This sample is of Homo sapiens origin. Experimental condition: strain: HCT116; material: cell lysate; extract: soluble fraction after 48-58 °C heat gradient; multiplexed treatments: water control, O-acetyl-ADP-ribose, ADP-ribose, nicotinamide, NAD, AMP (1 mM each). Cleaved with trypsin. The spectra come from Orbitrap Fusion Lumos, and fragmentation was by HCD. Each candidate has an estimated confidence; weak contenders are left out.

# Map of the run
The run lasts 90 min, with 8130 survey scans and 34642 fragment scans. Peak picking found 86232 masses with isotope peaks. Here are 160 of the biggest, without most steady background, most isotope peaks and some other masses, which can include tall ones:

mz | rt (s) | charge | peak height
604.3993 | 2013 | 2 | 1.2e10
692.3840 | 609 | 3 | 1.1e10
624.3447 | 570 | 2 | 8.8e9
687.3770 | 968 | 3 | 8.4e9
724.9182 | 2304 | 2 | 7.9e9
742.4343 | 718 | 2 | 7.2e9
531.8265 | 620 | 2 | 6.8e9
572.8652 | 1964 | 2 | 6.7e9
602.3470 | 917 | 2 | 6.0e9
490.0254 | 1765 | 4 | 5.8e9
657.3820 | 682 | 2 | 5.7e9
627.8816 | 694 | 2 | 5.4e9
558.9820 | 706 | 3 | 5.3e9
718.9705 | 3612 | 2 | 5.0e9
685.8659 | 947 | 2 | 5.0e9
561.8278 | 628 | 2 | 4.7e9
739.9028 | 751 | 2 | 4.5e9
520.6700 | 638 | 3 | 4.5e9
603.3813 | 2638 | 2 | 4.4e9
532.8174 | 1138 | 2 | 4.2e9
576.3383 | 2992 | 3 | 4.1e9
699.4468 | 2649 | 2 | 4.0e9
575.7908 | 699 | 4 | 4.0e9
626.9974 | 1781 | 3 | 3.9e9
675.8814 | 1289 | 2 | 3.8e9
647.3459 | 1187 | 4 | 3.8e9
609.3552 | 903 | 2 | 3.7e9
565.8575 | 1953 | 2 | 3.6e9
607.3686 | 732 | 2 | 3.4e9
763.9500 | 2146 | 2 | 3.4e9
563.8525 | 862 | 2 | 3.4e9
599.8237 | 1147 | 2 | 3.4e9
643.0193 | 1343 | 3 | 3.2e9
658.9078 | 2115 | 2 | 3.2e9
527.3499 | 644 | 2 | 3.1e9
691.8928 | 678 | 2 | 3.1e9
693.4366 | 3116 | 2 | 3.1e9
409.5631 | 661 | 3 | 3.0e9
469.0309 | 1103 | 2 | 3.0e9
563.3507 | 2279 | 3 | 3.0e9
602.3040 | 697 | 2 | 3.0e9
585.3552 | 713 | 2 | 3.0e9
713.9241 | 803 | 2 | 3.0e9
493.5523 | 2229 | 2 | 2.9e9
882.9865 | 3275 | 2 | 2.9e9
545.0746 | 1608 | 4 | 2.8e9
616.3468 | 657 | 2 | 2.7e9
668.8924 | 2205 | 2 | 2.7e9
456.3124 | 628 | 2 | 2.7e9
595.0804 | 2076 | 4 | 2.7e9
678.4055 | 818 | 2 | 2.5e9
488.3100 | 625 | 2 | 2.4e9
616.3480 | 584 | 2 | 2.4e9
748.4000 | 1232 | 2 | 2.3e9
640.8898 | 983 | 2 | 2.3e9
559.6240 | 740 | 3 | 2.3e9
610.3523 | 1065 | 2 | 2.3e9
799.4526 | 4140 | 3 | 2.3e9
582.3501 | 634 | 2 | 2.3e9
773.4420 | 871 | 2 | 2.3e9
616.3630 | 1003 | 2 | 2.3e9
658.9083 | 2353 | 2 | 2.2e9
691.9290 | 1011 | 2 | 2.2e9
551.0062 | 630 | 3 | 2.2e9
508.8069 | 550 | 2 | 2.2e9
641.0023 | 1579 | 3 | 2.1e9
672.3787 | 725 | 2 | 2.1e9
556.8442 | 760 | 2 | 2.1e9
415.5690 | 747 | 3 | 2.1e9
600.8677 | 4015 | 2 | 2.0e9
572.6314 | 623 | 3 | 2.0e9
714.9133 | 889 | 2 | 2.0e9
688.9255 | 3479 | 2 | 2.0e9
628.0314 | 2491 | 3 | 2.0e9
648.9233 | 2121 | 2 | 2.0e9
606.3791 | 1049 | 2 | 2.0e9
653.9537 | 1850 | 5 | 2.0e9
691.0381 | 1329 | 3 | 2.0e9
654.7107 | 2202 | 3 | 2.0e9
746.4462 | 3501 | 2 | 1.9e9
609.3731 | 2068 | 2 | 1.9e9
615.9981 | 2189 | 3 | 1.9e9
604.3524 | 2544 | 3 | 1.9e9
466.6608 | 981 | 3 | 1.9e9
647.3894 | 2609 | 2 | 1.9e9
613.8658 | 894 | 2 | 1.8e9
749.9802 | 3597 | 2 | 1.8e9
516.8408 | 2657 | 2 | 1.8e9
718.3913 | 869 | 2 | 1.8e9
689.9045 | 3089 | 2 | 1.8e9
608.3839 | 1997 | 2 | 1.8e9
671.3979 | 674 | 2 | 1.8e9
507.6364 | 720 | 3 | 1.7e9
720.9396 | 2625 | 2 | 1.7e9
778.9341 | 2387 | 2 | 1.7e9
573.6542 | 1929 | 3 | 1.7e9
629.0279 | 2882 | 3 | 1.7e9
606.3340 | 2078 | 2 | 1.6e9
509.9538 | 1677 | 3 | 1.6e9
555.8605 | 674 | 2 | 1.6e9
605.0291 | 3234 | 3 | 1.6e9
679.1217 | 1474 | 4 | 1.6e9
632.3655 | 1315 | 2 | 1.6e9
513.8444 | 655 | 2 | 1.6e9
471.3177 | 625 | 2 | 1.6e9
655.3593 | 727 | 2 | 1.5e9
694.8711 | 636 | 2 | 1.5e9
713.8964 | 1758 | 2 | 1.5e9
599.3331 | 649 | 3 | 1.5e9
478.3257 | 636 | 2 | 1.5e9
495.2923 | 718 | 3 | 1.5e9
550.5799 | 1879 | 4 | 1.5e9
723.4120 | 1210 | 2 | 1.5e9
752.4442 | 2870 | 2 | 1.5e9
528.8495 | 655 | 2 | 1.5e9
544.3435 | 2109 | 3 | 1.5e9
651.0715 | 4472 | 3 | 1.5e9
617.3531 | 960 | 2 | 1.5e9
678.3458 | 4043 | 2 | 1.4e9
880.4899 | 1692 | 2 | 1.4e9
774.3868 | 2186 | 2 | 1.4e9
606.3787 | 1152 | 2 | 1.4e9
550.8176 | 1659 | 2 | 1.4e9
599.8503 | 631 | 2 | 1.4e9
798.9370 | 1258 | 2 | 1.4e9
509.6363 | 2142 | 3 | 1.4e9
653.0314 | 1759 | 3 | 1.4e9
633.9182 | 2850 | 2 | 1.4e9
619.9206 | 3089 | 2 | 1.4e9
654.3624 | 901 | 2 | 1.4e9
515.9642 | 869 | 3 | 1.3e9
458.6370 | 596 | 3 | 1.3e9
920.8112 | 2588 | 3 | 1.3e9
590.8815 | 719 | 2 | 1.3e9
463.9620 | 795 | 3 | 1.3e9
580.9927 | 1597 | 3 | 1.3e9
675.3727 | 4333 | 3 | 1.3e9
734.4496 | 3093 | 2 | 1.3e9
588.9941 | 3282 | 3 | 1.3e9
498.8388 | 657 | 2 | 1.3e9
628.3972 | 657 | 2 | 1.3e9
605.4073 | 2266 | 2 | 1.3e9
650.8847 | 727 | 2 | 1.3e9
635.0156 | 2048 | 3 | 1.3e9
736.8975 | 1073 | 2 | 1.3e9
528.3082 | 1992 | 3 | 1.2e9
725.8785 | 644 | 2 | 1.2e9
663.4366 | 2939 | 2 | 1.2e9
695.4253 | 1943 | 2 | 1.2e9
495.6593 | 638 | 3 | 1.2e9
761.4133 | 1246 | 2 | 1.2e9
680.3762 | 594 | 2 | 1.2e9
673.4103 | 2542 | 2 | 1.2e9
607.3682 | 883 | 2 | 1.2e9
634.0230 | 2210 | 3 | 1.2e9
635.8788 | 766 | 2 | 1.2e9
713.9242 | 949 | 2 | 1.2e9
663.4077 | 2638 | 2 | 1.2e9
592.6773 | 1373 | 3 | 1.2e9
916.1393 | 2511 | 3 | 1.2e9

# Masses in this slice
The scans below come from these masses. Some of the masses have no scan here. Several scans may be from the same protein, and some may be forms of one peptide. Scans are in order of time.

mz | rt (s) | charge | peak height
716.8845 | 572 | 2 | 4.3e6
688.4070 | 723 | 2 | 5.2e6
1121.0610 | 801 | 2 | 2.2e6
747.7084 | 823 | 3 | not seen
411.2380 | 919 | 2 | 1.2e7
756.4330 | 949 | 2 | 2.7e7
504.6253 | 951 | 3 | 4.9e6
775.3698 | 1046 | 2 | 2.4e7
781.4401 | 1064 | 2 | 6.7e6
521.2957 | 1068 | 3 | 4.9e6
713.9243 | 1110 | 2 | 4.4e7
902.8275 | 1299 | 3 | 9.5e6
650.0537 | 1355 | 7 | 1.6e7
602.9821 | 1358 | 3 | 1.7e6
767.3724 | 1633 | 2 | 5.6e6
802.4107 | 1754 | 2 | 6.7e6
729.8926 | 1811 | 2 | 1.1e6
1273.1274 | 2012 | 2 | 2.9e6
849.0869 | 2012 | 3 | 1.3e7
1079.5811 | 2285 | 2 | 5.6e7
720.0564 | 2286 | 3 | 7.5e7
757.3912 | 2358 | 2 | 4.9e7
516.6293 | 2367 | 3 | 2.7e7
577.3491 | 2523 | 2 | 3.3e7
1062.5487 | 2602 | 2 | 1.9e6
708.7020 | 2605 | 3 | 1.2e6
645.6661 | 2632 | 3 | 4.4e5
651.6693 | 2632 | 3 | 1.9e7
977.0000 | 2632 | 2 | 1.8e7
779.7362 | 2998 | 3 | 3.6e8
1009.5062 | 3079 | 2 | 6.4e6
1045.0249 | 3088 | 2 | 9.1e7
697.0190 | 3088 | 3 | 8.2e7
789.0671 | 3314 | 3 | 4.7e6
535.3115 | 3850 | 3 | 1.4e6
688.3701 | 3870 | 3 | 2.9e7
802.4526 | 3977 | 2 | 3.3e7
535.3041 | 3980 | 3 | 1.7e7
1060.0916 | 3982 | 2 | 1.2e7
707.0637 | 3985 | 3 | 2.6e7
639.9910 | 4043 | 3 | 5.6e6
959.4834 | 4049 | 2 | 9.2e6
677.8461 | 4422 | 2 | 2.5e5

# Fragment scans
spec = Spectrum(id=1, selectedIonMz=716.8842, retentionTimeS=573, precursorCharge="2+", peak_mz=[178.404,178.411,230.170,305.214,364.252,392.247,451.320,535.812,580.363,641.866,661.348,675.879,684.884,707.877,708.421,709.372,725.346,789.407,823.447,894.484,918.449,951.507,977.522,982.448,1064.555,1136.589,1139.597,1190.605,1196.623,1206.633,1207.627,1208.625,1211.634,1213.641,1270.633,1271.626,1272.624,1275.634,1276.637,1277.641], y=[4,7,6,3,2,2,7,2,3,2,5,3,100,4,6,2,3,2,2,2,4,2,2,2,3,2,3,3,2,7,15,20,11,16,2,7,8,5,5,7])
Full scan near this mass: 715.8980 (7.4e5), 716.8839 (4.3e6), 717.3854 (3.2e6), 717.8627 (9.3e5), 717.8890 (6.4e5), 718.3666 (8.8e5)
Possible peptides:
#1 [+304.2071]-SM[+15.9949]ADQEK[+304.2071] [very likely, 90%]
From: Pyrroline-5-carboxylate reductase 2 (PYCR2, Q96C36)
Annotation: 305.214 whole tag, 364.252 a1, 392.247 b1, 451.320 y1, 580.363 y2, 661.348 b4-CH4SO, 684.884 p-CH4SO++, 707.877 p-H2O++, 708.421 y3, 725.346 b4, 789.407 b5-CH4SO, 823.447 y4, 894.484 y5, 918.449 b6-CH4SO, 977.522 y6-CH4SO, 982.448 b6

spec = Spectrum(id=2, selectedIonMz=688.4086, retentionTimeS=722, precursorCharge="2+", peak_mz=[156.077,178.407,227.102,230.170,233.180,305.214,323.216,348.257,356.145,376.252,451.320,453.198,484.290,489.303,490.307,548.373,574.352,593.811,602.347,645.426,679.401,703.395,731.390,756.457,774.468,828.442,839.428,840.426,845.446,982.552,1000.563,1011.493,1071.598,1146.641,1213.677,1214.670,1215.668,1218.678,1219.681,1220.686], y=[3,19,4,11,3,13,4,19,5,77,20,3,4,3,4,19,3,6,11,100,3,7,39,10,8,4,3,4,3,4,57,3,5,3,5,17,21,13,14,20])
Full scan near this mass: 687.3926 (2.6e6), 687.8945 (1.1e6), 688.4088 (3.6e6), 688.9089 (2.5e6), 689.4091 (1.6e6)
Possible peptides:
#1 [+304.2071]-APEEPPK[+304.2071] [near certain, 99%]
From: UPF0690 protein C1orf52 (C1orf52, Q8N6N3)
Annotation: 227.102 PE internal, 305.214 whole tag, 348.257 a1, 356.145 PEE internal, 376.252 b1, 451.320 y1, 453.198 PEEP internal, 548.373 y2, 574.352 a3, 602.347 b3, 645.426 y3, 679.401 p-H2O++, 703.395 a4, 731.390 b4, 756.457 y4-H2O, 774.468 y4, 828.442 b5, 982.552 y6-H2O, 1000.563 y6

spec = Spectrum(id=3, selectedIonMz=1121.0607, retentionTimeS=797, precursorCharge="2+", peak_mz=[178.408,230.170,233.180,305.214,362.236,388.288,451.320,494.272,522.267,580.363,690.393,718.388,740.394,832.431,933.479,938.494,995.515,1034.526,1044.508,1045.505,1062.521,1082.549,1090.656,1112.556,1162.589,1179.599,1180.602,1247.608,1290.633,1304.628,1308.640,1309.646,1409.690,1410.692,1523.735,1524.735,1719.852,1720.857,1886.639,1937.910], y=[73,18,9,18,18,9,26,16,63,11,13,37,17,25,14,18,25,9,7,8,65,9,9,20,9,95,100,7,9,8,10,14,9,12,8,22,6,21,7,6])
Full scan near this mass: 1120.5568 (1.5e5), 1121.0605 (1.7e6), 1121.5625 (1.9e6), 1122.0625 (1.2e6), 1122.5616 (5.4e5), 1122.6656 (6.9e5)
Possible peptides:
#1 [+304.2071]-GC[+57.0215]PVNTEPSGPTC[+57.0215]EK[+304.2071] [near certain, 99%]
From: Holocytochrome c-type synthase (HCCS, P53701)
Annotation: 305.214 whole tag, 362.236 b1, 451.320 y1, 494.272 a2, 522.267 b2, 580.363 y2, 690.393 a4, 718.388 b4, 740.394 y3, 832.431 b5, 933.479 b6, 938.494 y5, 995.515 y6, 1034.526 a7, 1044.508 b7-H2O, 1045.505 b7-H2O iso1, 1062.521 b7, 1082.549 y7, 1112.556 p-NH3++, 1179.599 y8, 1180.602 y8 iso1, 1290.633 y9-H2O, 1308.640 y9, 1309.646 y9 iso1, 1409.690 y10, 1410.692 y10 iso1, 1523.735 y11, 1719.852 y13

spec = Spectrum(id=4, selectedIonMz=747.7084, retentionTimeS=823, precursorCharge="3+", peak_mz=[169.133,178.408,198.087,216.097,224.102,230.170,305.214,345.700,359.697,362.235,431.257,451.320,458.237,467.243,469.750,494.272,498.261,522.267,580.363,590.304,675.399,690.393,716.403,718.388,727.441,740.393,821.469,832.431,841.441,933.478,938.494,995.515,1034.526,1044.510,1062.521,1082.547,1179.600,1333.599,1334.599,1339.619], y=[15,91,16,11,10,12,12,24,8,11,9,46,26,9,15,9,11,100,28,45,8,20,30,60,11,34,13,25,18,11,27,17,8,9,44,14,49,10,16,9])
The same neutral mass as scan 3, in a different charge state and at about the same time. Shared peaks include scan 3's b7, y1, y2, y3, y5, y6, y7 and y8.
Possible peptides:
#1 [+304.2071]-GC[+57.0215]PVNTEPSGPTC[+57.0215]EK[+304.2071] [near certain, 99%]
From: Holocytochrome c-type synthase (HCCS, P53701)
Annotation: 198.087 NT-H2O internal, 216.097 NT internal, 305.214 whole tag, 362.235 b1, 451.320 y1, 469.750 y5++, 494.272 a2, 498.261 y6++, 522.267 b2, 580.363 y2, 590.304 y8++, 690.393 a4, 718.388 b4, 740.393 y3, 832.431 b5, 841.441 y4, 933.478 b6, 938.494 y5, 995.515 y6, 1034.526 a7, 1044.510 b7-H2O, 1062.521 b7, 1082.547 y7, 1179.600 y8

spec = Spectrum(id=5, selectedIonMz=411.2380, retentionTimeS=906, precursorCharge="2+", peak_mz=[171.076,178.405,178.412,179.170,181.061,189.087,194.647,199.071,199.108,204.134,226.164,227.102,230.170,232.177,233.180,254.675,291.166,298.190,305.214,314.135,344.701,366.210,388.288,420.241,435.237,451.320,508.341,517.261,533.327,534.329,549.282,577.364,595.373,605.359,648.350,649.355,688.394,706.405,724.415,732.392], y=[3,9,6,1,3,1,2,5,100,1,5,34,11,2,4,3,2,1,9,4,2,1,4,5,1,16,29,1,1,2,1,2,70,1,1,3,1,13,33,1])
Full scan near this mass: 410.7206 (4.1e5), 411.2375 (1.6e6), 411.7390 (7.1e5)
Possible peptides: unassigned

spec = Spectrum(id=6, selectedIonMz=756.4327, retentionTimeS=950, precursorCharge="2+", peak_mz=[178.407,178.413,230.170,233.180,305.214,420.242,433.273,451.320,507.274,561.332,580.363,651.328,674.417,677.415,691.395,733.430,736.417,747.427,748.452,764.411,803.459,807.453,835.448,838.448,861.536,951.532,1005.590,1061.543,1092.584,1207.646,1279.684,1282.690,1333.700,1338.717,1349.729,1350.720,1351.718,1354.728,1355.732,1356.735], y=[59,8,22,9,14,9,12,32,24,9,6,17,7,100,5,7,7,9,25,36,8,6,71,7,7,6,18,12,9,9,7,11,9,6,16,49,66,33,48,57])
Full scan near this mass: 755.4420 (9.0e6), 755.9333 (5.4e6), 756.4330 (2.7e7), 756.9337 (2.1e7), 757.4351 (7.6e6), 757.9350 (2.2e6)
Possible peptides:
#1 [+304.2071]-SDGSLAPEK[+304.2071] [near certain, 99%]
From: N-acetylgalactosamine kinase (GALK2, Q01415)
Annotation: 305.214 whole tag, 451.320 y1, 507.274 b2, 580.363 y2, 651.328 b4, 677.415 y3, 736.417 a5, 747.427 p-H2O++, 748.452 y4, 764.411 b5, 807.453 a6, 835.448 b6, 861.536 y5, 1005.590 y7, 1061.543 b8

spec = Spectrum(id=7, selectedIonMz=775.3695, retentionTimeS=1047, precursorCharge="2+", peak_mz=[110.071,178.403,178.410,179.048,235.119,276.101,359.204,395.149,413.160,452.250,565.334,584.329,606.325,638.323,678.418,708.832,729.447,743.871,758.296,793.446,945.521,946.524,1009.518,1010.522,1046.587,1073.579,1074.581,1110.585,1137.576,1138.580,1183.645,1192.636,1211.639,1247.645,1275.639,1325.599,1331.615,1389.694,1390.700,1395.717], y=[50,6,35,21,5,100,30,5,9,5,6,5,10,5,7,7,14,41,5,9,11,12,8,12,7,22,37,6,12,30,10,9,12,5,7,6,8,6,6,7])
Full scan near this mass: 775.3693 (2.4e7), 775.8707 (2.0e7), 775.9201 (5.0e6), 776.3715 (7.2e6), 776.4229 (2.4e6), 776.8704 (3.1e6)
Possible peptides:
#1 [+304.2071]-M[+15.9949]LLDSEQHPC[+57.0215] [near certain, 99%]
From: Pyrroline-5-carboxylate reductase 2 (PYCR2, Q96C36)
Annotation: 110.071 immonium H, 179.048 y1, 276.101 y2, 395.149 y3-H2O, 413.160 y3, 452.250 b1, 565.334 b2, 678.418 b3, 729.447 b4-CH4SO, 793.446 b4, 945.521 b6-CH4SO, 946.524 b6-CH4SO iso1, 1009.518 b6, 1073.579 b7-CH4SO, 1137.576 b7

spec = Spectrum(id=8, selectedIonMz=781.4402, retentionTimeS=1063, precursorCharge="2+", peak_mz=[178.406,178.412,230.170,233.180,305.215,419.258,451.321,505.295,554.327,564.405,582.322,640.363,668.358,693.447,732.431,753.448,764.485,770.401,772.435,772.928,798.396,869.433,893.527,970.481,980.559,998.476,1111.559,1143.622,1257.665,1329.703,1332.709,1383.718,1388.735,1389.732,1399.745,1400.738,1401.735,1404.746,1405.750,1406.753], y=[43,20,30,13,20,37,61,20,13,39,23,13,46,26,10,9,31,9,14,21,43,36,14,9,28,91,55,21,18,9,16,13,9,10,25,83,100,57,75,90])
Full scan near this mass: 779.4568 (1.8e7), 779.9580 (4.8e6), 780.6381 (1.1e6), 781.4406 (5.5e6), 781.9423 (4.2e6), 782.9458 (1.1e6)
Possible peptides:
#1 [+304.2071]-NYSEAEIK[+304.2071] [near certain, 99%]
From: Epsin-1 (EPN1, Q9Y6I3) (or a close relative)
Annotation: 305.215 whole tag, 419.258 b1, 451.321 y1, 554.327 a2, 564.405 y2, 582.322 b2, 693.447 y3, 764.485 y4, 770.401 a4, 772.435 p-H2O++, 772.928 p-NH3++, 798.396 b4, 869.433 b5, 893.527 y5, 970.481 a6, 980.559 y6, 998.476 b6, 1111.559 b7, 1143.622 y7

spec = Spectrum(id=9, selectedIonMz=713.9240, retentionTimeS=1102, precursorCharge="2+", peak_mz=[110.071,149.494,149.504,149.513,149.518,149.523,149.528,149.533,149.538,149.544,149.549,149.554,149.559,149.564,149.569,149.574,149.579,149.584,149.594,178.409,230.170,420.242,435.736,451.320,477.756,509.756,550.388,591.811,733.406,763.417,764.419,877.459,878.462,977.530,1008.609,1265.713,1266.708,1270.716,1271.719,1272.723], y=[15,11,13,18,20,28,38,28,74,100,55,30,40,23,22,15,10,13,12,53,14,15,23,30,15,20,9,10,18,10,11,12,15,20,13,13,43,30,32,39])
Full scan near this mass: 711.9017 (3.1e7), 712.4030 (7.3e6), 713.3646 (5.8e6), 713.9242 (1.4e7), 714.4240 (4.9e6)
Possible peptides:
#1 [+304.2071]-SEIENVK[+304.2071] [likely, 70%]
From: Keratin, type II cytoskeletal 71 (KRT71, Q3SY84) (or a close relative), a common contaminant, if the peptide is right
Annotation: 451.320 y1, 550.388 y2, 763.417 b4, 877.459 b5

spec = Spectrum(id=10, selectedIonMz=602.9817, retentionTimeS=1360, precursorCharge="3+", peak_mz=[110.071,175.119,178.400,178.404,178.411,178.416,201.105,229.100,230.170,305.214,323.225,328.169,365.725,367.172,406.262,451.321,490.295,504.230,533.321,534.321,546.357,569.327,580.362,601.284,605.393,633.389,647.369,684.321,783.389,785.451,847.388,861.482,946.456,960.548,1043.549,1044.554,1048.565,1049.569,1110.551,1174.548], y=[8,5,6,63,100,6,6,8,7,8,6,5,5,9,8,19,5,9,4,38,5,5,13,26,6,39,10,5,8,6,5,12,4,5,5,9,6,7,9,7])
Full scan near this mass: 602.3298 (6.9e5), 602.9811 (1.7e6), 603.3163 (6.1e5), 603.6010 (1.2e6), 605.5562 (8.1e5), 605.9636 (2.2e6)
Possible peptides:
#1 [+304.2071]-TQVPMVVM[+15.9949]PHGGPH [near certain, 99%]
From: Acylamino-acid-releasing enzyme (APEH, P13798)
Annotation: 110.071 immonium H, 305.214 whole tag, 328.169 VPM internal, 367.172 y4, 406.262 b1, 504.230 y5, 534.321 b2, 601.284 y6, 605.393 a3, 633.389 b3, 684.321 y7-CH4SO, 783.389 y8-CH4SO, 847.388 y8, 861.482 b5, 946.456 y9, 960.548 b6, 1110.551 y11-CH4SO, 1174.548 y11

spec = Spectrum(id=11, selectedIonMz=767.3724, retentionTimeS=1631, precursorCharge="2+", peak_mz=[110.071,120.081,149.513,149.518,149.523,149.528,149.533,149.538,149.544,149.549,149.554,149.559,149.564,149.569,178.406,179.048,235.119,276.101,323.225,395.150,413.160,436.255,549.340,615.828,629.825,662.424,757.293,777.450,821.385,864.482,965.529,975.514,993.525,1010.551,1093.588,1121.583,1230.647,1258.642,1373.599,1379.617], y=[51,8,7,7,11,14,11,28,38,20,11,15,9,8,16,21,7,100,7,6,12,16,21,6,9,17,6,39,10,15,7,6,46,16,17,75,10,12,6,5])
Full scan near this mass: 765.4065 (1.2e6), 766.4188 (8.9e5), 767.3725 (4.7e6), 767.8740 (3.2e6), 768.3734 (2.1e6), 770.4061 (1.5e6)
Compared with scan 7, this peptide measures about 15.99 Da lighter. The peaks in common include that scan's y1, y2 and y3. Shifted by that mass: scan 7's b1 to 436.255, b2 to 549.340, b3 to 662.424, b4 to 777.450, b6 to 993.525.
Possible peptides:
#1 [+304.2071]-MLLDSEQHPC[+57.0215] [near certain, 99%]
From: Pyrroline-5-carboxylate reductase 2 (PYCR2, Q96C36)
Annotation: 110.071 immonium H, 179.048 y1, 235.119 HP internal, 276.101 y2, 395.150 y3-H2O, 413.160 y3, 436.255 b1, 549.340 b2, 629.825 b8++, 662.424 b3, 757.293 y6, 777.450 b4, 864.482 b5, 965.529 a6, 975.514 b6-H2O, 993.525 b6, 1093.588 a7, 1121.583 b7, 1230.647 a8, 1258.642 b8

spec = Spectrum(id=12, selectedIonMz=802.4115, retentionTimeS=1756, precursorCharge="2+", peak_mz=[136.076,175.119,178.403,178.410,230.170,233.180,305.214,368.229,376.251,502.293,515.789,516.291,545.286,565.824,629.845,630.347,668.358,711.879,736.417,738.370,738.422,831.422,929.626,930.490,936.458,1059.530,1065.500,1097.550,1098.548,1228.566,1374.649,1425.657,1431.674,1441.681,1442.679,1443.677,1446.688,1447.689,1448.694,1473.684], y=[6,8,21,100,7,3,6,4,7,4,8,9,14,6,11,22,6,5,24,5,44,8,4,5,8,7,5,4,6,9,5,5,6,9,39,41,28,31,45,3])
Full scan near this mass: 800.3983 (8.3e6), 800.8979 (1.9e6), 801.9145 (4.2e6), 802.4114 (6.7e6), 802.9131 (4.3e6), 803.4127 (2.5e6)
Possible peptides:
#1 [+304.2071]-AYEYVEC[+57.0215]PIR [very likely, 90%]
From: Holocytochrome c-type synthase (HCCS, P53701)
Annotation: 136.076 immonium Y, 175.119 y1, 305.214 whole tag, 368.229 y3-NH3, 376.251 b1, 545.286 y4, 668.358 b3, 831.422 b4, 930.490 b5, 936.458 y7, 1059.530 b6, 1065.500 y8, 1228.566 y9

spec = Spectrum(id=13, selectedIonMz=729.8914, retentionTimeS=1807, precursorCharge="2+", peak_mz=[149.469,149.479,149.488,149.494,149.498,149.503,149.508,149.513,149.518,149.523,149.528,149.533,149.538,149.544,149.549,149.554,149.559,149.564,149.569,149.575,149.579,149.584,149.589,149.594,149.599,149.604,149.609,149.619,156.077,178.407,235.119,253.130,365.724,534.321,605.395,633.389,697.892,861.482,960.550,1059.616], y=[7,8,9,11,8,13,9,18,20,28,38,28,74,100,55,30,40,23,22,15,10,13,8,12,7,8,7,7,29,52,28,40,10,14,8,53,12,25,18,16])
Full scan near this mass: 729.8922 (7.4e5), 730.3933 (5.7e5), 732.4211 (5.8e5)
Relative to scan 10, the neutral mass is about 348.16 Da lighter. Recurring here: that scan's b2, b3, b5 and b6. Moved by the same mass: that scan's y5 to 156.077 (y1 here), y6 to 253.130 (y2 here).
Possible peptides:
#1 [+304.2071]-TQVPMVVM[+15.9949]PH [near certain, 99%]
From: Acylamino-acid-releasing enzyme (APEH, P13798)
Annotation: 156.077 y1, 235.119 y2-H2O, 253.130 y2, 534.321 b2, 605.395 a3, 633.389 b3, 697.892 p-CH4SO++, 861.482 b5, 960.550 b6, 1059.616 b7

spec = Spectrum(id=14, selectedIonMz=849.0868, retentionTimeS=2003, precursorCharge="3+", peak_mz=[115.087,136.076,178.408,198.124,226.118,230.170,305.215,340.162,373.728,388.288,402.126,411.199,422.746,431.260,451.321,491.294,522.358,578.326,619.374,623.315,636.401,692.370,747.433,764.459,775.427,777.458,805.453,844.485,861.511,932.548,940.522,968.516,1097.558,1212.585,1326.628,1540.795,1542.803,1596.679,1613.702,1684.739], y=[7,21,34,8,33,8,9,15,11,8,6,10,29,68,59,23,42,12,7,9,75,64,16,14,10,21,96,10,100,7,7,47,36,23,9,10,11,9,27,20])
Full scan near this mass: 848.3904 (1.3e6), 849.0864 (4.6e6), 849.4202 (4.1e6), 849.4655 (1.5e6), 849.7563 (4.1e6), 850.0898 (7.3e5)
Possible peptides:
#1 [+304.2071]-WSNIYEDNGDDAPQNAK[+304.2071] [near certain, 99%]
From: UPF0690 protein C1orf52 (C1orf52, Q8N6N3)
Annotation: 136.076 immonium Y, 198.124 PQ-CO internal, 226.118 PQ internal, 305.215 whole tag, 340.162 PQN internal, 402.126 DNGD internal, 411.199 APQN internal, 422.746 y5-NH3++, 431.260 y5++, 451.321 y1, 491.294 b1, 522.358 y2, 578.326 b2, 619.374 y3-NH3, 636.401 y3, 692.370 b3, 747.433 y4-NH3, 764.459 y4, 777.458 a4, 805.453 b4, 844.485 y5-NH3, 861.511 y5, 932.548 y6, 940.522 a5, 968.516 b5, 1097.558 b6, 1212.585 b7, 1326.628 b8, 1596.679 b11-NH3, 1613.702 b11, 1684.739 b12

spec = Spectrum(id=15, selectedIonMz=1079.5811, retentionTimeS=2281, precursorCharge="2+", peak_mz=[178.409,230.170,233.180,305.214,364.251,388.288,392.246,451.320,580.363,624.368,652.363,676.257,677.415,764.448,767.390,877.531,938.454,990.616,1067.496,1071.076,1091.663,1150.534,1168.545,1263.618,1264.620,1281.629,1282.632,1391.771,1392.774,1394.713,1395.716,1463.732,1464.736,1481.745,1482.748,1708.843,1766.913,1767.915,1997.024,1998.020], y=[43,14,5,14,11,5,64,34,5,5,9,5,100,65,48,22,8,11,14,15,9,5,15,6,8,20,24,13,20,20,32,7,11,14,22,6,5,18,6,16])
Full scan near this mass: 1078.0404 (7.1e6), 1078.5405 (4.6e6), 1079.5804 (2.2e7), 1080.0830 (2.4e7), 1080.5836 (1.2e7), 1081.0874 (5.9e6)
Possible peptides:
#1 [+304.2071]-SPYDGNETLLSPEK[+304.2071] [near certain, 99%]
From: Queuine tRNA-ribosyltransferase catalytic subunit 1 (QTRT1, Q9BXR0)
Annotation: 305.214 whole tag, 364.251 a1, 392.246 b1, 451.320 y1, 580.363 y2, 624.368 a3, 652.363 b3, 676.257 PYDGNE internal, 677.415 y3, 764.448 y4, 767.390 b4, 877.531 y5, 938.454 b6, 990.616 y6, 1067.496 b7, 1071.076 p-NH3++, 1091.663 y7, 1150.534 b8-H2O, 1168.545 b8, 1263.618 b9-H2O, 1264.620 b9-H2O iso1, 1281.629 b9, 1282.632 b9 iso1, 1391.771 y10, 1392.774 y10 iso1, 1394.713 b10, 1395.716 b10 iso1, 1463.732 b11-H2O, 1464.736 b11-H2O iso1, 1481.745 b11, 1482.748 b11 iso1, 1766.913 y13

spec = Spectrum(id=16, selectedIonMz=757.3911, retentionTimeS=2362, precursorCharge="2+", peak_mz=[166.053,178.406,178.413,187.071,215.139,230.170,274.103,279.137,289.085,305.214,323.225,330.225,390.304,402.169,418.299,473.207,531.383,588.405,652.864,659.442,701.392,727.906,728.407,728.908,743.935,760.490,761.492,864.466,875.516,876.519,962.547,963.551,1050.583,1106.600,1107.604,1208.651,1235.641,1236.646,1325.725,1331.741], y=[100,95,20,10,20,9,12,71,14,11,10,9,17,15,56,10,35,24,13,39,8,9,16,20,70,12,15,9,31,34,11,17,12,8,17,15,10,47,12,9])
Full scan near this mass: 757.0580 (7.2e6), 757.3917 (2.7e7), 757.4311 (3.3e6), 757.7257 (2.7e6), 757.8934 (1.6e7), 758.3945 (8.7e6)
Possible peptides:
#1 [+304.2071]-IIGATDSSGELM[+15.9949] [near certain, 99%]
From: Chromobox protein homolog 3 (CBX3, Q13185) (or a close relative)
Annotation: 166.053 y1, 187.071 GE internal, 215.139 y2-CH4SO, 274.103 SGE internal, 279.137 y2, 305.214 whole tag, 390.304 a1, 418.299 b1, 531.383 b2, 588.405 b3, 659.442 b4, 760.490 b5, 875.516 b6, 876.519 b6 iso1, 962.547 b7, 1106.600 b9, 1235.641 b10

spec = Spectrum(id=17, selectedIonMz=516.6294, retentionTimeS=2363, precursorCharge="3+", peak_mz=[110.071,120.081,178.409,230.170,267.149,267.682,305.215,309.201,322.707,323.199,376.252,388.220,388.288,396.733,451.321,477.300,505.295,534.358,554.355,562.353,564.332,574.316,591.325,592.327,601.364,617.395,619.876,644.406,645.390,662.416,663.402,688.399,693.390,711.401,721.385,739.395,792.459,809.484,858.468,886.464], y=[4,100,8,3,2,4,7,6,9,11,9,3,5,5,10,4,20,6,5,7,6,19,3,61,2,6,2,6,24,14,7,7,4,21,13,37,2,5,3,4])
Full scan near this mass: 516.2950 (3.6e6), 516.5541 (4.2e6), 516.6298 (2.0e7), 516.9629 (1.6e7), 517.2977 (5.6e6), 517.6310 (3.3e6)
Possible peptides:
#1 [+304.2071]-AESFFQT[-18.0106]K[+304.2071] [very likely, 90%]
From: Acylamino-acid-releasing enzyme (APEH, P13798)
Annotation: 120.081 immonium F, 267.682 y2++, 305.215 whole tag, 322.707 y3-H2O++, 323.199 y3-NH3++, 376.252 b1, 396.733 y4-NH3++, 451.321 y1, 477.300 a2, 505.295 b2, 534.358 y2, 564.332 a3, 574.316 b3-H2O, 592.327 b3, 644.406 y3-H2O, 645.390 y3-NH3, 662.416 y3, 711.401 a4, 721.385 b4-H2O, 739.395 b4, 792.459 y4-NH3, 809.484 y4, 858.468 a5, 886.464 b5

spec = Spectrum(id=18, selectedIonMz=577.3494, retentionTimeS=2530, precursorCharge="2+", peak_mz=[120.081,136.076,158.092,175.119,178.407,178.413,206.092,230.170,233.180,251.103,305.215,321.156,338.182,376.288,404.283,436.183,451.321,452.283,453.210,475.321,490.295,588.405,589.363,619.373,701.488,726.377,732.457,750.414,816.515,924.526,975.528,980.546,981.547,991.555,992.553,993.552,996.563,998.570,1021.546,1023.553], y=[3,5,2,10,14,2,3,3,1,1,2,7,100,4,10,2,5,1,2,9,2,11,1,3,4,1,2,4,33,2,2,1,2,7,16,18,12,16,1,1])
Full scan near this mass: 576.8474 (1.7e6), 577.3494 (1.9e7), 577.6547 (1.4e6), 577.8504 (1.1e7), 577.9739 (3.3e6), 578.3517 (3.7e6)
Possible peptides:
#1 [+304.2071]-VALLDYR [near certain, 99%]
From: Translationally-controlled tumor protein (TPT1, P13693)
Annotation: 136.076 immonium Y, 158.092 y1-NH3, 175.119 y1, 305.215 whole tag, 321.156 y2-NH3, 338.182 y2, 376.288 a1, 404.283 b1, 436.183 y3-NH3, 453.210 y3, 475.321 b2, 588.405 b3, 701.488 b4, 750.414 y6, 816.515 b5

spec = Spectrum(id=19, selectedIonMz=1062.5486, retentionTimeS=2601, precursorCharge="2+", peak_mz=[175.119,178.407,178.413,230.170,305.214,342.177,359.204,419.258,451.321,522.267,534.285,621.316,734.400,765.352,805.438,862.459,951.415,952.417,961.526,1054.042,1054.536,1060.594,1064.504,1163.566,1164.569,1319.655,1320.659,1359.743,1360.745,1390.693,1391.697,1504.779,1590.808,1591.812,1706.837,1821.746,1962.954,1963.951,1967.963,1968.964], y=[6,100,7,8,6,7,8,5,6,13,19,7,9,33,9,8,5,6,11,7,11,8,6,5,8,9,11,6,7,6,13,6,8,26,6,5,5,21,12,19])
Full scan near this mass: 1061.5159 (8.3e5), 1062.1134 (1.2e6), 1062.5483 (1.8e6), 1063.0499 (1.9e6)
Possible peptides:
#1 [+304.2071]-NDSLAGVVIADNEYPSR [near certain, 99%]
From: Synaptobrevin homolog YKT6 (YKT6, O15498)
Annotation: 175.119 y1, 305.214 whole tag, 342.177 y3-NH3, 359.204 y3, 419.258 b1, 522.267 y4, 534.285 b2, 621.316 b3, 734.400 b4, 765.352 y6, 805.438 b5, 862.459 b6, 951.415 y8, 952.417 y8 iso1, 961.526 b7, 1054.042 p-NH3++, 1054.536 p-NH3++ iso1, 1060.594 b8, 1064.504 y9, 1163.566 y10, 1164.569 y10 iso1, 1319.655 y12, 1320.659 y12 iso1, 1359.743 b11, 1360.745 b11 iso1, 1390.693 y13, 1590.808 y15

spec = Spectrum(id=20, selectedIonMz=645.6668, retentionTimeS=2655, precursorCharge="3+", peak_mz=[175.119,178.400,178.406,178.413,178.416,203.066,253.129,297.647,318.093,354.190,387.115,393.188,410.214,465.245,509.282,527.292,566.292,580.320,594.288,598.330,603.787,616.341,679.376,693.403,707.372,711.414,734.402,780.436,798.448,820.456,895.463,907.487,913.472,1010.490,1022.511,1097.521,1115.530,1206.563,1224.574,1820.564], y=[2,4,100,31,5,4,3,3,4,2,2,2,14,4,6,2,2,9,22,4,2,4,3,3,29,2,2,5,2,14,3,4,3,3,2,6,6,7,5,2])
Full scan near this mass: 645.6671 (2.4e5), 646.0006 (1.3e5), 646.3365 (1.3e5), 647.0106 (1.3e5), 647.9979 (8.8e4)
Possible peptides:
#1 [+304.2071]-C[+57.0215]ELLSDDSLAVS[-18.0106]SPR [toss-up, 45%]
#2 [+304.2071]-C[+57.0215]ELLSDDSLAVSS[-18.0106]PR [toss-up, 45%]
From: Acylamino-acid-releasing enzyme (APEH, P13798)
Annotation under the best match: 175.119 y1, 203.066 SD internal, 318.093 SDD internal, 410.214 y4-H2O, 465.245 b1, 509.282 y5-H2O, 527.292 y5, 566.292 a2, 580.320 y6-H2O, 594.288 b2, 598.330 y6, 679.376 a3, 693.403 y7-H2O, 707.372 b3, 711.414 y7, 780.436 y8-H2O, 798.448 y8, 820.456 b4, 895.463 y9-H2O, 907.487 b5, 913.472 y9, 1010.490 y10-H2O, 1022.511 b6, 1097.521 y11-H2O, 1115.530 y11, 1206.563 b8-H2O, 1224.574 b8

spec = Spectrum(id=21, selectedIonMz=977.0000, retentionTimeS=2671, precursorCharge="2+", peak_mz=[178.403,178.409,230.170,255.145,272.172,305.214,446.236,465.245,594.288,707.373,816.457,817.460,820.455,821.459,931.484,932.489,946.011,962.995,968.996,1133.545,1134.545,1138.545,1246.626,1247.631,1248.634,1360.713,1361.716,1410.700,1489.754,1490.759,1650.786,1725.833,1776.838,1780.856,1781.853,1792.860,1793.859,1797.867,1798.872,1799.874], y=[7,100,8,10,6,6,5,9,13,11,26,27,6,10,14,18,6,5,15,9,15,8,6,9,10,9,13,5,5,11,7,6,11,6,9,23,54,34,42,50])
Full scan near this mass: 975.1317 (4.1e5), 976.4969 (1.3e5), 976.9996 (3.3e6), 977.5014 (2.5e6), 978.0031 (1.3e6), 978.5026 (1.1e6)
Possible peptides:
#1 [+304.2071]-C[+57.0215]ELLSDDSLAVSSPR [near certain, 99%]
From: Acylamino-acid-releasing enzyme (APEH, P13798)
Annotation: 255.145 y2-NH3, 272.172 y2, 305.214 whole tag, 446.236 y4, 465.245 b1, 594.288 b2, 707.373 b3, 816.457 y8, 817.460 y8 iso1, 820.455 b4, 931.484 y9, 1133.545 y11, 1246.626 y12, 1247.631 y12 iso1, 1248.634 y12 iso2, 1489.754 b11-H2O

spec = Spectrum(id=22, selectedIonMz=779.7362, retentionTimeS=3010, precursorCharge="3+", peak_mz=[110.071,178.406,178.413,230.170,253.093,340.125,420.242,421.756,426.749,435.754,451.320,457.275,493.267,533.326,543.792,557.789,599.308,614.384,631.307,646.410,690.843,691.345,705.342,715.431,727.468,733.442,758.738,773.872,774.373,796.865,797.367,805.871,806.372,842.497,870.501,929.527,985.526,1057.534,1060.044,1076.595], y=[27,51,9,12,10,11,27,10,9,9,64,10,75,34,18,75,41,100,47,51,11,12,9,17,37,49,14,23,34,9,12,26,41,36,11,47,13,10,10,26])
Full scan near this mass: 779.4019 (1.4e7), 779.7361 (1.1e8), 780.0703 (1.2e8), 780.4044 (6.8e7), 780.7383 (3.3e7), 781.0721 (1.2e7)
Possible peptides:
#1 [+304.2071]-DLISHDEM[+15.9949]FSDIYK[+304.2071] [near certain, 99%]
From: Translationally-controlled tumor protein (TPT1, P13693)
Annotation: 110.071 immonium H, 253.093 HD internal, 340.125 SHD internal, 420.242 b1, 426.749 b5-H2O++, 435.754 b5++, 451.320 y1, 493.267 b6++, 533.326 b2, 557.789 b7++, 614.384 y2, 631.307 b8++, 646.410 b3, 715.431 b4-H2O, 727.468 y3, 733.442 b4, 796.865 b11-H2O++, 797.367 b11-H2O++ iso1, 805.871 b11++, 806.372 b11++ iso1, 842.497 y4, 870.501 b5, 929.527 y5, 985.526 b6, 1076.595 y6

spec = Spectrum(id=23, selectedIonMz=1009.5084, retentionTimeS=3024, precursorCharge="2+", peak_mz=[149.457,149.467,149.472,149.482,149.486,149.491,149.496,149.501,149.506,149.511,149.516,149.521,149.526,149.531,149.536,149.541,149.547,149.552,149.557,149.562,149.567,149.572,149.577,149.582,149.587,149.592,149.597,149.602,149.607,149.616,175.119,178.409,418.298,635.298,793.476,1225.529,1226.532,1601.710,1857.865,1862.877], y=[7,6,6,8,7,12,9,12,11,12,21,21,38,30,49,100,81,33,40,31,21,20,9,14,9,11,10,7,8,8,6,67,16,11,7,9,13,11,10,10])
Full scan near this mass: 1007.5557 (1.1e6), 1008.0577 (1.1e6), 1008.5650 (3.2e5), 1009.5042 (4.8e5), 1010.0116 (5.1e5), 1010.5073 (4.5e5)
Possible peptides:
#1 [+304.2071]-IFLDTYPNDETTER [likely, 65%]
From: Vesicular integral-membrane protein VIP36 (LMAN2, Q12907), if the peptide is right
Annotation: 175.119 y1, 418.298 b1, 635.298 y5, 793.476 b4, 1225.529 y10

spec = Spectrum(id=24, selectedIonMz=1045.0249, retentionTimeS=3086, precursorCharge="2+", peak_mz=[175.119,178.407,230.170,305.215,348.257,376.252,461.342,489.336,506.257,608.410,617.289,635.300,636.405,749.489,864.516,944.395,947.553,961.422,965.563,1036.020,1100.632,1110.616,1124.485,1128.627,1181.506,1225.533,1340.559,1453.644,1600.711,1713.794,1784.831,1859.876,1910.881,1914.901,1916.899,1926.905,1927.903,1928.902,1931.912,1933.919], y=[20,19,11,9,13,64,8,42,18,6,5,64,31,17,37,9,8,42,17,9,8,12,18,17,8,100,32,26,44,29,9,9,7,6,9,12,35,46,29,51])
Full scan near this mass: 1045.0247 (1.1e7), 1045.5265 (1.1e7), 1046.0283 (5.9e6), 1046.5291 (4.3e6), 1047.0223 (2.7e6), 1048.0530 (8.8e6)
Possible peptides:
#1 [+304.2071]-AIFLDTYPNDETTER [near certain, 99%]
From: Vesicular integral-membrane protein VIP36 (LMAN2, Q12907)
Annotation: 175.119 y1, 305.215 whole tag, 348.257 a1, 376.252 b1, 461.342 a2, 489.336 b2, 506.257 y4, 608.410 a3, 617.289 y5-H2O, 635.300 y5, 636.405 b3, 749.489 b4, 864.516 b5, 944.395 y8-NH3, 947.553 b6-H2O, 961.422 y8, 965.563 b6, 1036.020 p-H2O++, 1100.632 a7, 1110.616 b7-H2O, 1124.485 y9, 1128.627 b7, 1225.533 y10, 1340.559 y11, 1453.644 y12, 1600.711 y13, 1713.794 y14

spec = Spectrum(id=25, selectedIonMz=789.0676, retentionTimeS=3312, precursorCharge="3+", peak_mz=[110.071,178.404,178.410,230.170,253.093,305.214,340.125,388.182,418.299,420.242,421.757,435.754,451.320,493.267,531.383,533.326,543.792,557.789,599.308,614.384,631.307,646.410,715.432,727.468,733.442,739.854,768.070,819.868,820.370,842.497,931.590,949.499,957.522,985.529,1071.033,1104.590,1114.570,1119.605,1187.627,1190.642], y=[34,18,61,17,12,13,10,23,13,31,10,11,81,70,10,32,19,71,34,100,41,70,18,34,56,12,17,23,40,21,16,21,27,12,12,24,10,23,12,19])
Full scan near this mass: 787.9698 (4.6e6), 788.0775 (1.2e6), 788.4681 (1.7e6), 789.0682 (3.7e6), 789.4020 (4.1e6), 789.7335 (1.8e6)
Relative to scan 22, this peptide measures about 27.99 Da heavier. The peaks in common include scan 22's b6, b6++, b7++, b8++, y1, y2, y3 and y4. Shifted by that mass, divided by the ion's charge: scan 22's b11++ to 819.868, y5 to 957.522, y6 to 1104.590.
Possible peptides:
#1 [+304.2071]-DLISHDEM[+15.9949]FS[+27.9949]DIYK[+304.2071] [very likely, 90%]
From: Translationally-controlled tumor protein (TPT1, P13693)
Annotation: 110.071 immonium H, 253.093 HD internal, 305.214 whole tag, 340.125 SHD internal, 420.242 b1, 435.754 b5++, 451.320 y1, 493.267 b6++, 533.326 b2, 543.792 y6-H2O++, 557.789 b7++, 614.384 y2, 631.307 b8++, 646.410 b3, 715.432 b4-H2O, 727.468 y3, 733.442 b4, 819.868 b11++, 820.370 b11++ iso1, 842.497 y4, 957.522 y5, 985.529 b6, 1104.590 y6, 1114.570 b7, 1187.627 y7-CH4SO

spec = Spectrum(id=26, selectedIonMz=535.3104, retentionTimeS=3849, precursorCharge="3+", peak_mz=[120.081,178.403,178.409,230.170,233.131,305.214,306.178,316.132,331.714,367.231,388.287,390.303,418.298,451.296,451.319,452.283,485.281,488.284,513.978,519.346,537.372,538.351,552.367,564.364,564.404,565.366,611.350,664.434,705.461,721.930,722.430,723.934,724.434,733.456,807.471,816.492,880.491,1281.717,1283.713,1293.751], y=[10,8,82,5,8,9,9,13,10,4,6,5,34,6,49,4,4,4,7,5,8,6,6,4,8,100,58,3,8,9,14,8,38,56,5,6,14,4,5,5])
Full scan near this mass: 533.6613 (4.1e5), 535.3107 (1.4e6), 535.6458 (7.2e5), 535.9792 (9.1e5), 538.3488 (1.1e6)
Possible peptides:
#1 [+304.2071]-LFPAM[+15.9949]LC[+57.0215]K[+304.2071] [near certain, 99%]
From: Acylamino-acid-releasing enzyme (APEH, P13798)
Annotation: 120.081 immonium F, 305.214 whole tag, 306.178 y2++, 316.132 PAM[+15.9949] internal, 390.303 a1, 418.298 b1, 451.319 y1, 513.978 p-CH4SO+++, 537.372 a2, 565.366 b2, 611.350 y2, 705.461 a4, 724.434 y3, 733.456 b4, 807.471 y4-CH4SO, 816.492 b5-CH4SO, 880.491 b5

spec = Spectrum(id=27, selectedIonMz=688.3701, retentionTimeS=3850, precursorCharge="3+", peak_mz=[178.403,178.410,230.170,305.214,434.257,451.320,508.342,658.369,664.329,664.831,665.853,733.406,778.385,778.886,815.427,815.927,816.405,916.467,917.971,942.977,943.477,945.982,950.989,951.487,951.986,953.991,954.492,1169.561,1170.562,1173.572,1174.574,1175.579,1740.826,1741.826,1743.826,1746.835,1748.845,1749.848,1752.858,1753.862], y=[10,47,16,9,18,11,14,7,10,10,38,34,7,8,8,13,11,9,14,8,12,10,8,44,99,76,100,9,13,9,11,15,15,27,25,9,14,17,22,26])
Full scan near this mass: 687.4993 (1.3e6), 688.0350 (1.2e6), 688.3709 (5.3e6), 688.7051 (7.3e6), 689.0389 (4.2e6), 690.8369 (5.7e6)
Possible peptides:
#1 [+304.2071]-EIADGLC[+57.0215]LEVEGK[+304.2071] with a sodium ion in place of a proton (+21.982 Da) (unlocalised) [toss-up, 40%]
From: Translationally-controlled tumor protein (TPT1, P13693), if the peptide is right
Annotation: 305.214 whole tag, 434.257 b1, 451.320 y1, 508.342 y2, 665.853 y9++, 733.406 b4, 815.427 y12++, 815.927 y12++ iso1

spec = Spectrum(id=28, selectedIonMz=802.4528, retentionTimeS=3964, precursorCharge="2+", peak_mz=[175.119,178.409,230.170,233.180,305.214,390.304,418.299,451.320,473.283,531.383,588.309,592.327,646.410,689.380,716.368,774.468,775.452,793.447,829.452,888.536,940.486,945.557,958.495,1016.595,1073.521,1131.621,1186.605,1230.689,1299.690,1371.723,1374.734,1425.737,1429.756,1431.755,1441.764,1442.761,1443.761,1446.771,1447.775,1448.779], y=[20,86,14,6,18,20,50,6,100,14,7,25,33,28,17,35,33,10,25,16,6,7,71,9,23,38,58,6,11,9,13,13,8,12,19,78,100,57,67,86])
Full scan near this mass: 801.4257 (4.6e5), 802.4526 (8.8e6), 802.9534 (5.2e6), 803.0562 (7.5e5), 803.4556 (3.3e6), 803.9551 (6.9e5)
Possible peptides:
#1 [+304.2071]-ILDEIGADVQAR [near certain, 99%]
From: Pyrroline-5-carboxylate reductase 2 (PYCR2, Q96C36)
Annotation: 175.119 y1, 305.214 whole tag, 390.304 a1, 418.299 b1, 473.283 y4, 531.383 b2, 588.309 y5, 646.410 b3, 716.368 y7, 775.452 b4, 793.447 p-H2O++, 829.452 y8, 888.536 b5, 940.486 y9-H2O, 945.557 b6, 958.495 y9, 1016.595 b7, 1073.521 y10, 1131.621 b8, 1186.605 y11, 1230.689 b9

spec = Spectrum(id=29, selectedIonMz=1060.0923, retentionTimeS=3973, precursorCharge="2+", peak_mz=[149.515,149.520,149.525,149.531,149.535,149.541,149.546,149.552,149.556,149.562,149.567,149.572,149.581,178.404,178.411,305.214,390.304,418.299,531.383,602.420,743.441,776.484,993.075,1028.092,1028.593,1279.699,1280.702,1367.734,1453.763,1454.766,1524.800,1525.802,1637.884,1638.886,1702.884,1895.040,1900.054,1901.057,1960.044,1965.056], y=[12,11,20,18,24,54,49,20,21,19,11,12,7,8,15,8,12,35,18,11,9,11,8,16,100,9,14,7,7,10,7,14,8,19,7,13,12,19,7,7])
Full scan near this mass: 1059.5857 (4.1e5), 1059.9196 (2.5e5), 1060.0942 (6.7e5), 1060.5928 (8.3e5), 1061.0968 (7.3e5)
Possible peptides:
#1 [+304.2071]-IIASSPEM[+15.9949]NLPTVSALR [very likely, 90%]
From: Pyrroline-5-carboxylate reductase 2 (PYCR2, Q96C36)
Annotation: 305.214 whole tag, 390.304 a1, 418.299 b1, 531.383 b2, 602.420 b3, 743.441 y7, 776.484 b5, 1028.092 p-CH4SO++, 1279.699 y12-CH4SO, 1280.702 y12-CH4SO iso1, 1453.763 y14-CH4SO, 1454.766 y14-CH4SO iso1, 1524.800 y15-CH4SO, 1637.884 y16-CH4SO

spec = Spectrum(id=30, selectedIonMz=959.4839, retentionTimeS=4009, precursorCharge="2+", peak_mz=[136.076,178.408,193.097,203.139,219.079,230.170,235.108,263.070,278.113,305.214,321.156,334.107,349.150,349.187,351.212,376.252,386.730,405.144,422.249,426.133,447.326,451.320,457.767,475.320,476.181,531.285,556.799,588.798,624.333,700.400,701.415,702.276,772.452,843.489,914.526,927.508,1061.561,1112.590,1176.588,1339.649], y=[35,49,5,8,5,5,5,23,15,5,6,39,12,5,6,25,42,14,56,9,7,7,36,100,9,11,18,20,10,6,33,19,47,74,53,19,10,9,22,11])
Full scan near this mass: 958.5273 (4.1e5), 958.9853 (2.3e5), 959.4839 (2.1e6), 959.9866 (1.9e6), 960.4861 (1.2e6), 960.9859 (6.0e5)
Possible peptides:
#1 [+304.2071]-AVPEAAAM[+15.9949]DYVGGYAL [near certain, 99%]
From: Oxaloacetate tautomerase FAHD1, mitochondrial (FAHD1, Q6P587)
Annotation: 136.076 immonium Y, 203.139 y2, 219.079 AM[+15.9949] internal, 235.108 YA internal, 263.070 M[+15.9949]D internal, 278.113 GGY internal, 305.214 whole tag, 334.107 AM[+15.9949]D internal, 349.150 GGYA internal, 376.252 b1, 405.144 AAM[+15.9949]D internal, 426.133 M[+15.9949]DY internal, 447.326 a2, 475.320 b2, 701.415 b4, 772.452 b5, 843.489 b6, 914.526 b7, 1061.561 b8, 1112.590 b9-CH4SO, 1176.588 b9, 1339.649 b10

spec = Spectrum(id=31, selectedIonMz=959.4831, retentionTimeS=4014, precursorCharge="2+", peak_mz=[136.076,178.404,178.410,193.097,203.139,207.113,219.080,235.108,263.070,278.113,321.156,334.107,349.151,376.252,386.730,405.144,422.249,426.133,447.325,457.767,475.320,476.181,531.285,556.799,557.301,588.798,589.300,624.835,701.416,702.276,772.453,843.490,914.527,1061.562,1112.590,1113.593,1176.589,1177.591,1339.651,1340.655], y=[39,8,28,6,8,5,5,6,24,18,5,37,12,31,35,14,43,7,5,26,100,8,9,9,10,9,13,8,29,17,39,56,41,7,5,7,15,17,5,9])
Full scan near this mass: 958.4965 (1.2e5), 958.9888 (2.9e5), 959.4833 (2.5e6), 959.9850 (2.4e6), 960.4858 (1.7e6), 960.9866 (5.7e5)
Same precursor as scan 30 and at about the same time. The peaks in common include scan 30's b4, b5, b6, b7, b8, b9, b10 and y2.
Possible peptides:
#1 [+304.2071]-AVPEAAAM[+15.9949]DYVGGYAL [near certain, 99%]
From: Oxaloacetate tautomerase FAHD1, mitochondrial (FAHD1, Q6P587)
Annotation: 136.076 immonium Y, 203.139 y2, 207.113 YA-CO internal, 219.080 AM[+15.9949] internal, 235.108 YA internal, 263.070 M[+15.9949]D internal, 278.113 GGY internal, 334.107 AM[+15.9949]D internal, 349.151 GGYA internal, 376.252 b1, 405.144 AAM[+15.9949]D internal, 426.133 M[+15.9949]DY internal, 447.325 a2, 475.320 b2, 701.416 b4, 772.453 b5, 843.490 b6, 914.527 b7, 1061.562 b8, 1112.590 b9-CH4SO, 1113.593 b9-CH4SO iso1, 1176.589 b9, 1177.591 b9 iso1, 1339.651 b10

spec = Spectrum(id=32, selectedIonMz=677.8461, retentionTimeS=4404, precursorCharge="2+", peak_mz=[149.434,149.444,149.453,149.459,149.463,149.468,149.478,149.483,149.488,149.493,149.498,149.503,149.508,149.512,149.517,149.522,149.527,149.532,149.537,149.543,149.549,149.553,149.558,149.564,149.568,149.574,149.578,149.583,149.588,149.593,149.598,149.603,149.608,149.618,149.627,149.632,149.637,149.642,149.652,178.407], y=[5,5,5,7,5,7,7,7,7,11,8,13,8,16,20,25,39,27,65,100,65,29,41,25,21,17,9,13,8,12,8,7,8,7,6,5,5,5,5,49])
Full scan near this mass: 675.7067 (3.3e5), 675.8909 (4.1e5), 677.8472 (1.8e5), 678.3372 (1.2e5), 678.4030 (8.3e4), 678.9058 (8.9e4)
Possible peptides: no reliable match

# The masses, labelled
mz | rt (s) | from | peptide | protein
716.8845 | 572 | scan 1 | [+304.2071]-SM[+15.9949]ADQEK[+304.2071] | PYCR2
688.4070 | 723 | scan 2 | [+304.2071]-APEEPPK[+304.2071] | C1orf52
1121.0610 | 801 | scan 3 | [+304.2071]-GC[+57.0215]PVNTEPSGPTC[+57.0215]EK[+304.2071] | HCCS
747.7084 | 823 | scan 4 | [+304.2071]-GC[+57.0215]PVNTEPSGPTC[+57.0215]EK[+304.2071] | HCCS
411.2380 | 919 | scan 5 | unknown | -
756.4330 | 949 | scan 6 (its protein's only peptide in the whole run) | [+304.2071]-SDGSLAPEK[+304.2071] | GALK2 (rests on one peptide)
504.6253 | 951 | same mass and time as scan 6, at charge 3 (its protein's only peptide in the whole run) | [+304.2071]-SDGSLAPEK[+304.2071] | GALK2 (rests on one peptide)
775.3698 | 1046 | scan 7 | [+304.2071]-M[+15.9949]LLDSEQHPC[+57.0215] | PYCR2
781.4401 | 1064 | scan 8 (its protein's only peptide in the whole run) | [+304.2071]-NYSEAEIK[+304.2071] | EPN1 (or a close relative) (rests on one peptide)
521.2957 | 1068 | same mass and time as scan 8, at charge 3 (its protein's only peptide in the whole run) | [+304.2071]-NYSEAEIK[+304.2071] | EPN1 (or a close relative) (rests on one peptide)
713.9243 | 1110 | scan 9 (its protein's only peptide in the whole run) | [+304.2071]-SEIENVK[+304.2071] (uncertain) | KRT71 (or a close relative), a contaminant, if the peptide is right (rests on one peptide)
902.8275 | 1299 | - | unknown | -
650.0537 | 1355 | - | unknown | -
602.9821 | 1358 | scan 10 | [+304.2071]-TQVPMVVM[+15.9949]PHGGPH | APEH
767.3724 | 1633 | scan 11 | [+304.2071]-MLLDSEQHPC[+57.0215] | PYCR2
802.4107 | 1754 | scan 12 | [+304.2071]-AYEYVEC[+57.0215]PIR | HCCS
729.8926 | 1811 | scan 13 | [+304.2071]-TQVPMVVM[+15.9949]PH | APEH
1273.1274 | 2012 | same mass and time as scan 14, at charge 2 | [+304.2071]-WSNIYEDNGDDAPQNAK[+304.2071] | C1orf52
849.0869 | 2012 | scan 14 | [+304.2071]-WSNIYEDNGDDAPQNAK[+304.2071] | C1orf52
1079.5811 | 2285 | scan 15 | [+304.2071]-SPYDGNETLLSPEK[+304.2071] | QTRT1
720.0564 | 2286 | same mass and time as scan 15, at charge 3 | [+304.2071]-SPYDGNETLLSPEK[+304.2071] | QTRT1
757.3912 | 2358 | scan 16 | [+304.2071]-IIGATDSSGELM[+15.9949] | CBX3 (or a close relative)
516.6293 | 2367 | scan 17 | [+304.2071]-AESFFQT[-18.0106]K[+304.2071] | APEH
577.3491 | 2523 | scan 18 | [+304.2071]-VALLDYR | TPT1
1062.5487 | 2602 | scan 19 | [+304.2071]-NDSLAGVVIADNEYPSR | YKT6
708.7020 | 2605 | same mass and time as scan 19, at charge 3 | [+304.2071]-NDSLAGVVIADNEYPSR | YKT6
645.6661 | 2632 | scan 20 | [+304.2071]-C[+57.0215]ELLSDDSLAVS[-18.0106]SPR (site uncertain) | APEH
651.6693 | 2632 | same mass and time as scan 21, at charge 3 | [+304.2071]-C[+57.0215]ELLSDDSLAVSSPR | APEH
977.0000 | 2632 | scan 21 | [+304.2071]-C[+57.0215]ELLSDDSLAVSSPR | APEH
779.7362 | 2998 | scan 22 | [+304.2071]-DLISHDEM[+15.9949]FSDIYK[+304.2071] | TPT1
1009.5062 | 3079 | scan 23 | [+304.2071]-IFLDTYPNDETTER (uncertain) | LMAN2, if the peptide is right
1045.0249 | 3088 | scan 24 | [+304.2071]-AIFLDTYPNDETTER | LMAN2
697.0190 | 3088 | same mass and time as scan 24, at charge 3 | [+304.2071]-AIFLDTYPNDETTER | LMAN2
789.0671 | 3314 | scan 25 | [+304.2071]-DLISHDEM[+15.9949]FS[+27.9949]DIYK[+304.2071] | TPT1
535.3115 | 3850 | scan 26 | [+304.2071]-LFPAM[+15.9949]LC[+57.0215]K[+304.2071] | APEH
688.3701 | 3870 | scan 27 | [+304.2071]-EIADGLC[+57.0215]LEVEGK[+304.2071] and a sodium ion in place of a proton (+21.982 Da), position not fixed by the fragments (only a guess) | TPT1, if the peptide is right
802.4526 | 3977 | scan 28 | [+304.2071]-ILDEIGADVQAR | PYCR2
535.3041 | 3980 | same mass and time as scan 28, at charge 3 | [+304.2071]-ILDEIGADVQAR | PYCR2
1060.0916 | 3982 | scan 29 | [+304.2071]-IIASSPEM[+15.9949]NLPTVSALR | PYCR2
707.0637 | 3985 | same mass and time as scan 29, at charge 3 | [+304.2071]-IIASSPEM[+15.9949]NLPTVSALR | PYCR2
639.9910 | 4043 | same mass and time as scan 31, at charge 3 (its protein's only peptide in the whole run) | [+304.2071]-AVPEAAAM[+15.9949]DYVGGYAL | FAHD1 (rests on one peptide)
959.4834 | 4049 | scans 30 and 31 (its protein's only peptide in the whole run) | [+304.2071]-AVPEAAAM[+15.9949]DYVGGYAL | FAHD1 (rests on one peptide)
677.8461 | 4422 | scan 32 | unknown | -

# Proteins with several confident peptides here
- Scans 1, 7, 11, 28 and 29: 4 peptides of Pyrroline-5-carboxylate reductase 2 (PYCR2, Q96C36). These scans cover residues 30-46, 78-89, 216-225 and 270-276 of its 320 residues.
- Scans 2 and 14: 2 peptides of UPF0690 protein C1orf52 (C1orf52, Q8N6N3). These scans cover residues 89-95 and 128-144 of its 182 residues.
- Scans 3, 4 and 12: 2 peptides of Holocytochrome c-type synthase (HCCS, P53701). These scans cover residues 34-48 and 60-69 of its 268 residues.
- Scans 10, 13, 17, 20, 21 and 26: 5 peptides of Acylamino-acid-releasing enzyme (APEH, P13798). These scans cover residues 173-180, 292-306, 498-511 and 520-527 of its 732 residues.
- Scans 18, 22 and 25: 2 peptides of Translationally-controlled tumor protein (TPT1, P13693). These scans cover residues 6-19 and 146-152 of its 172 residues. Scan 27 may belong here too.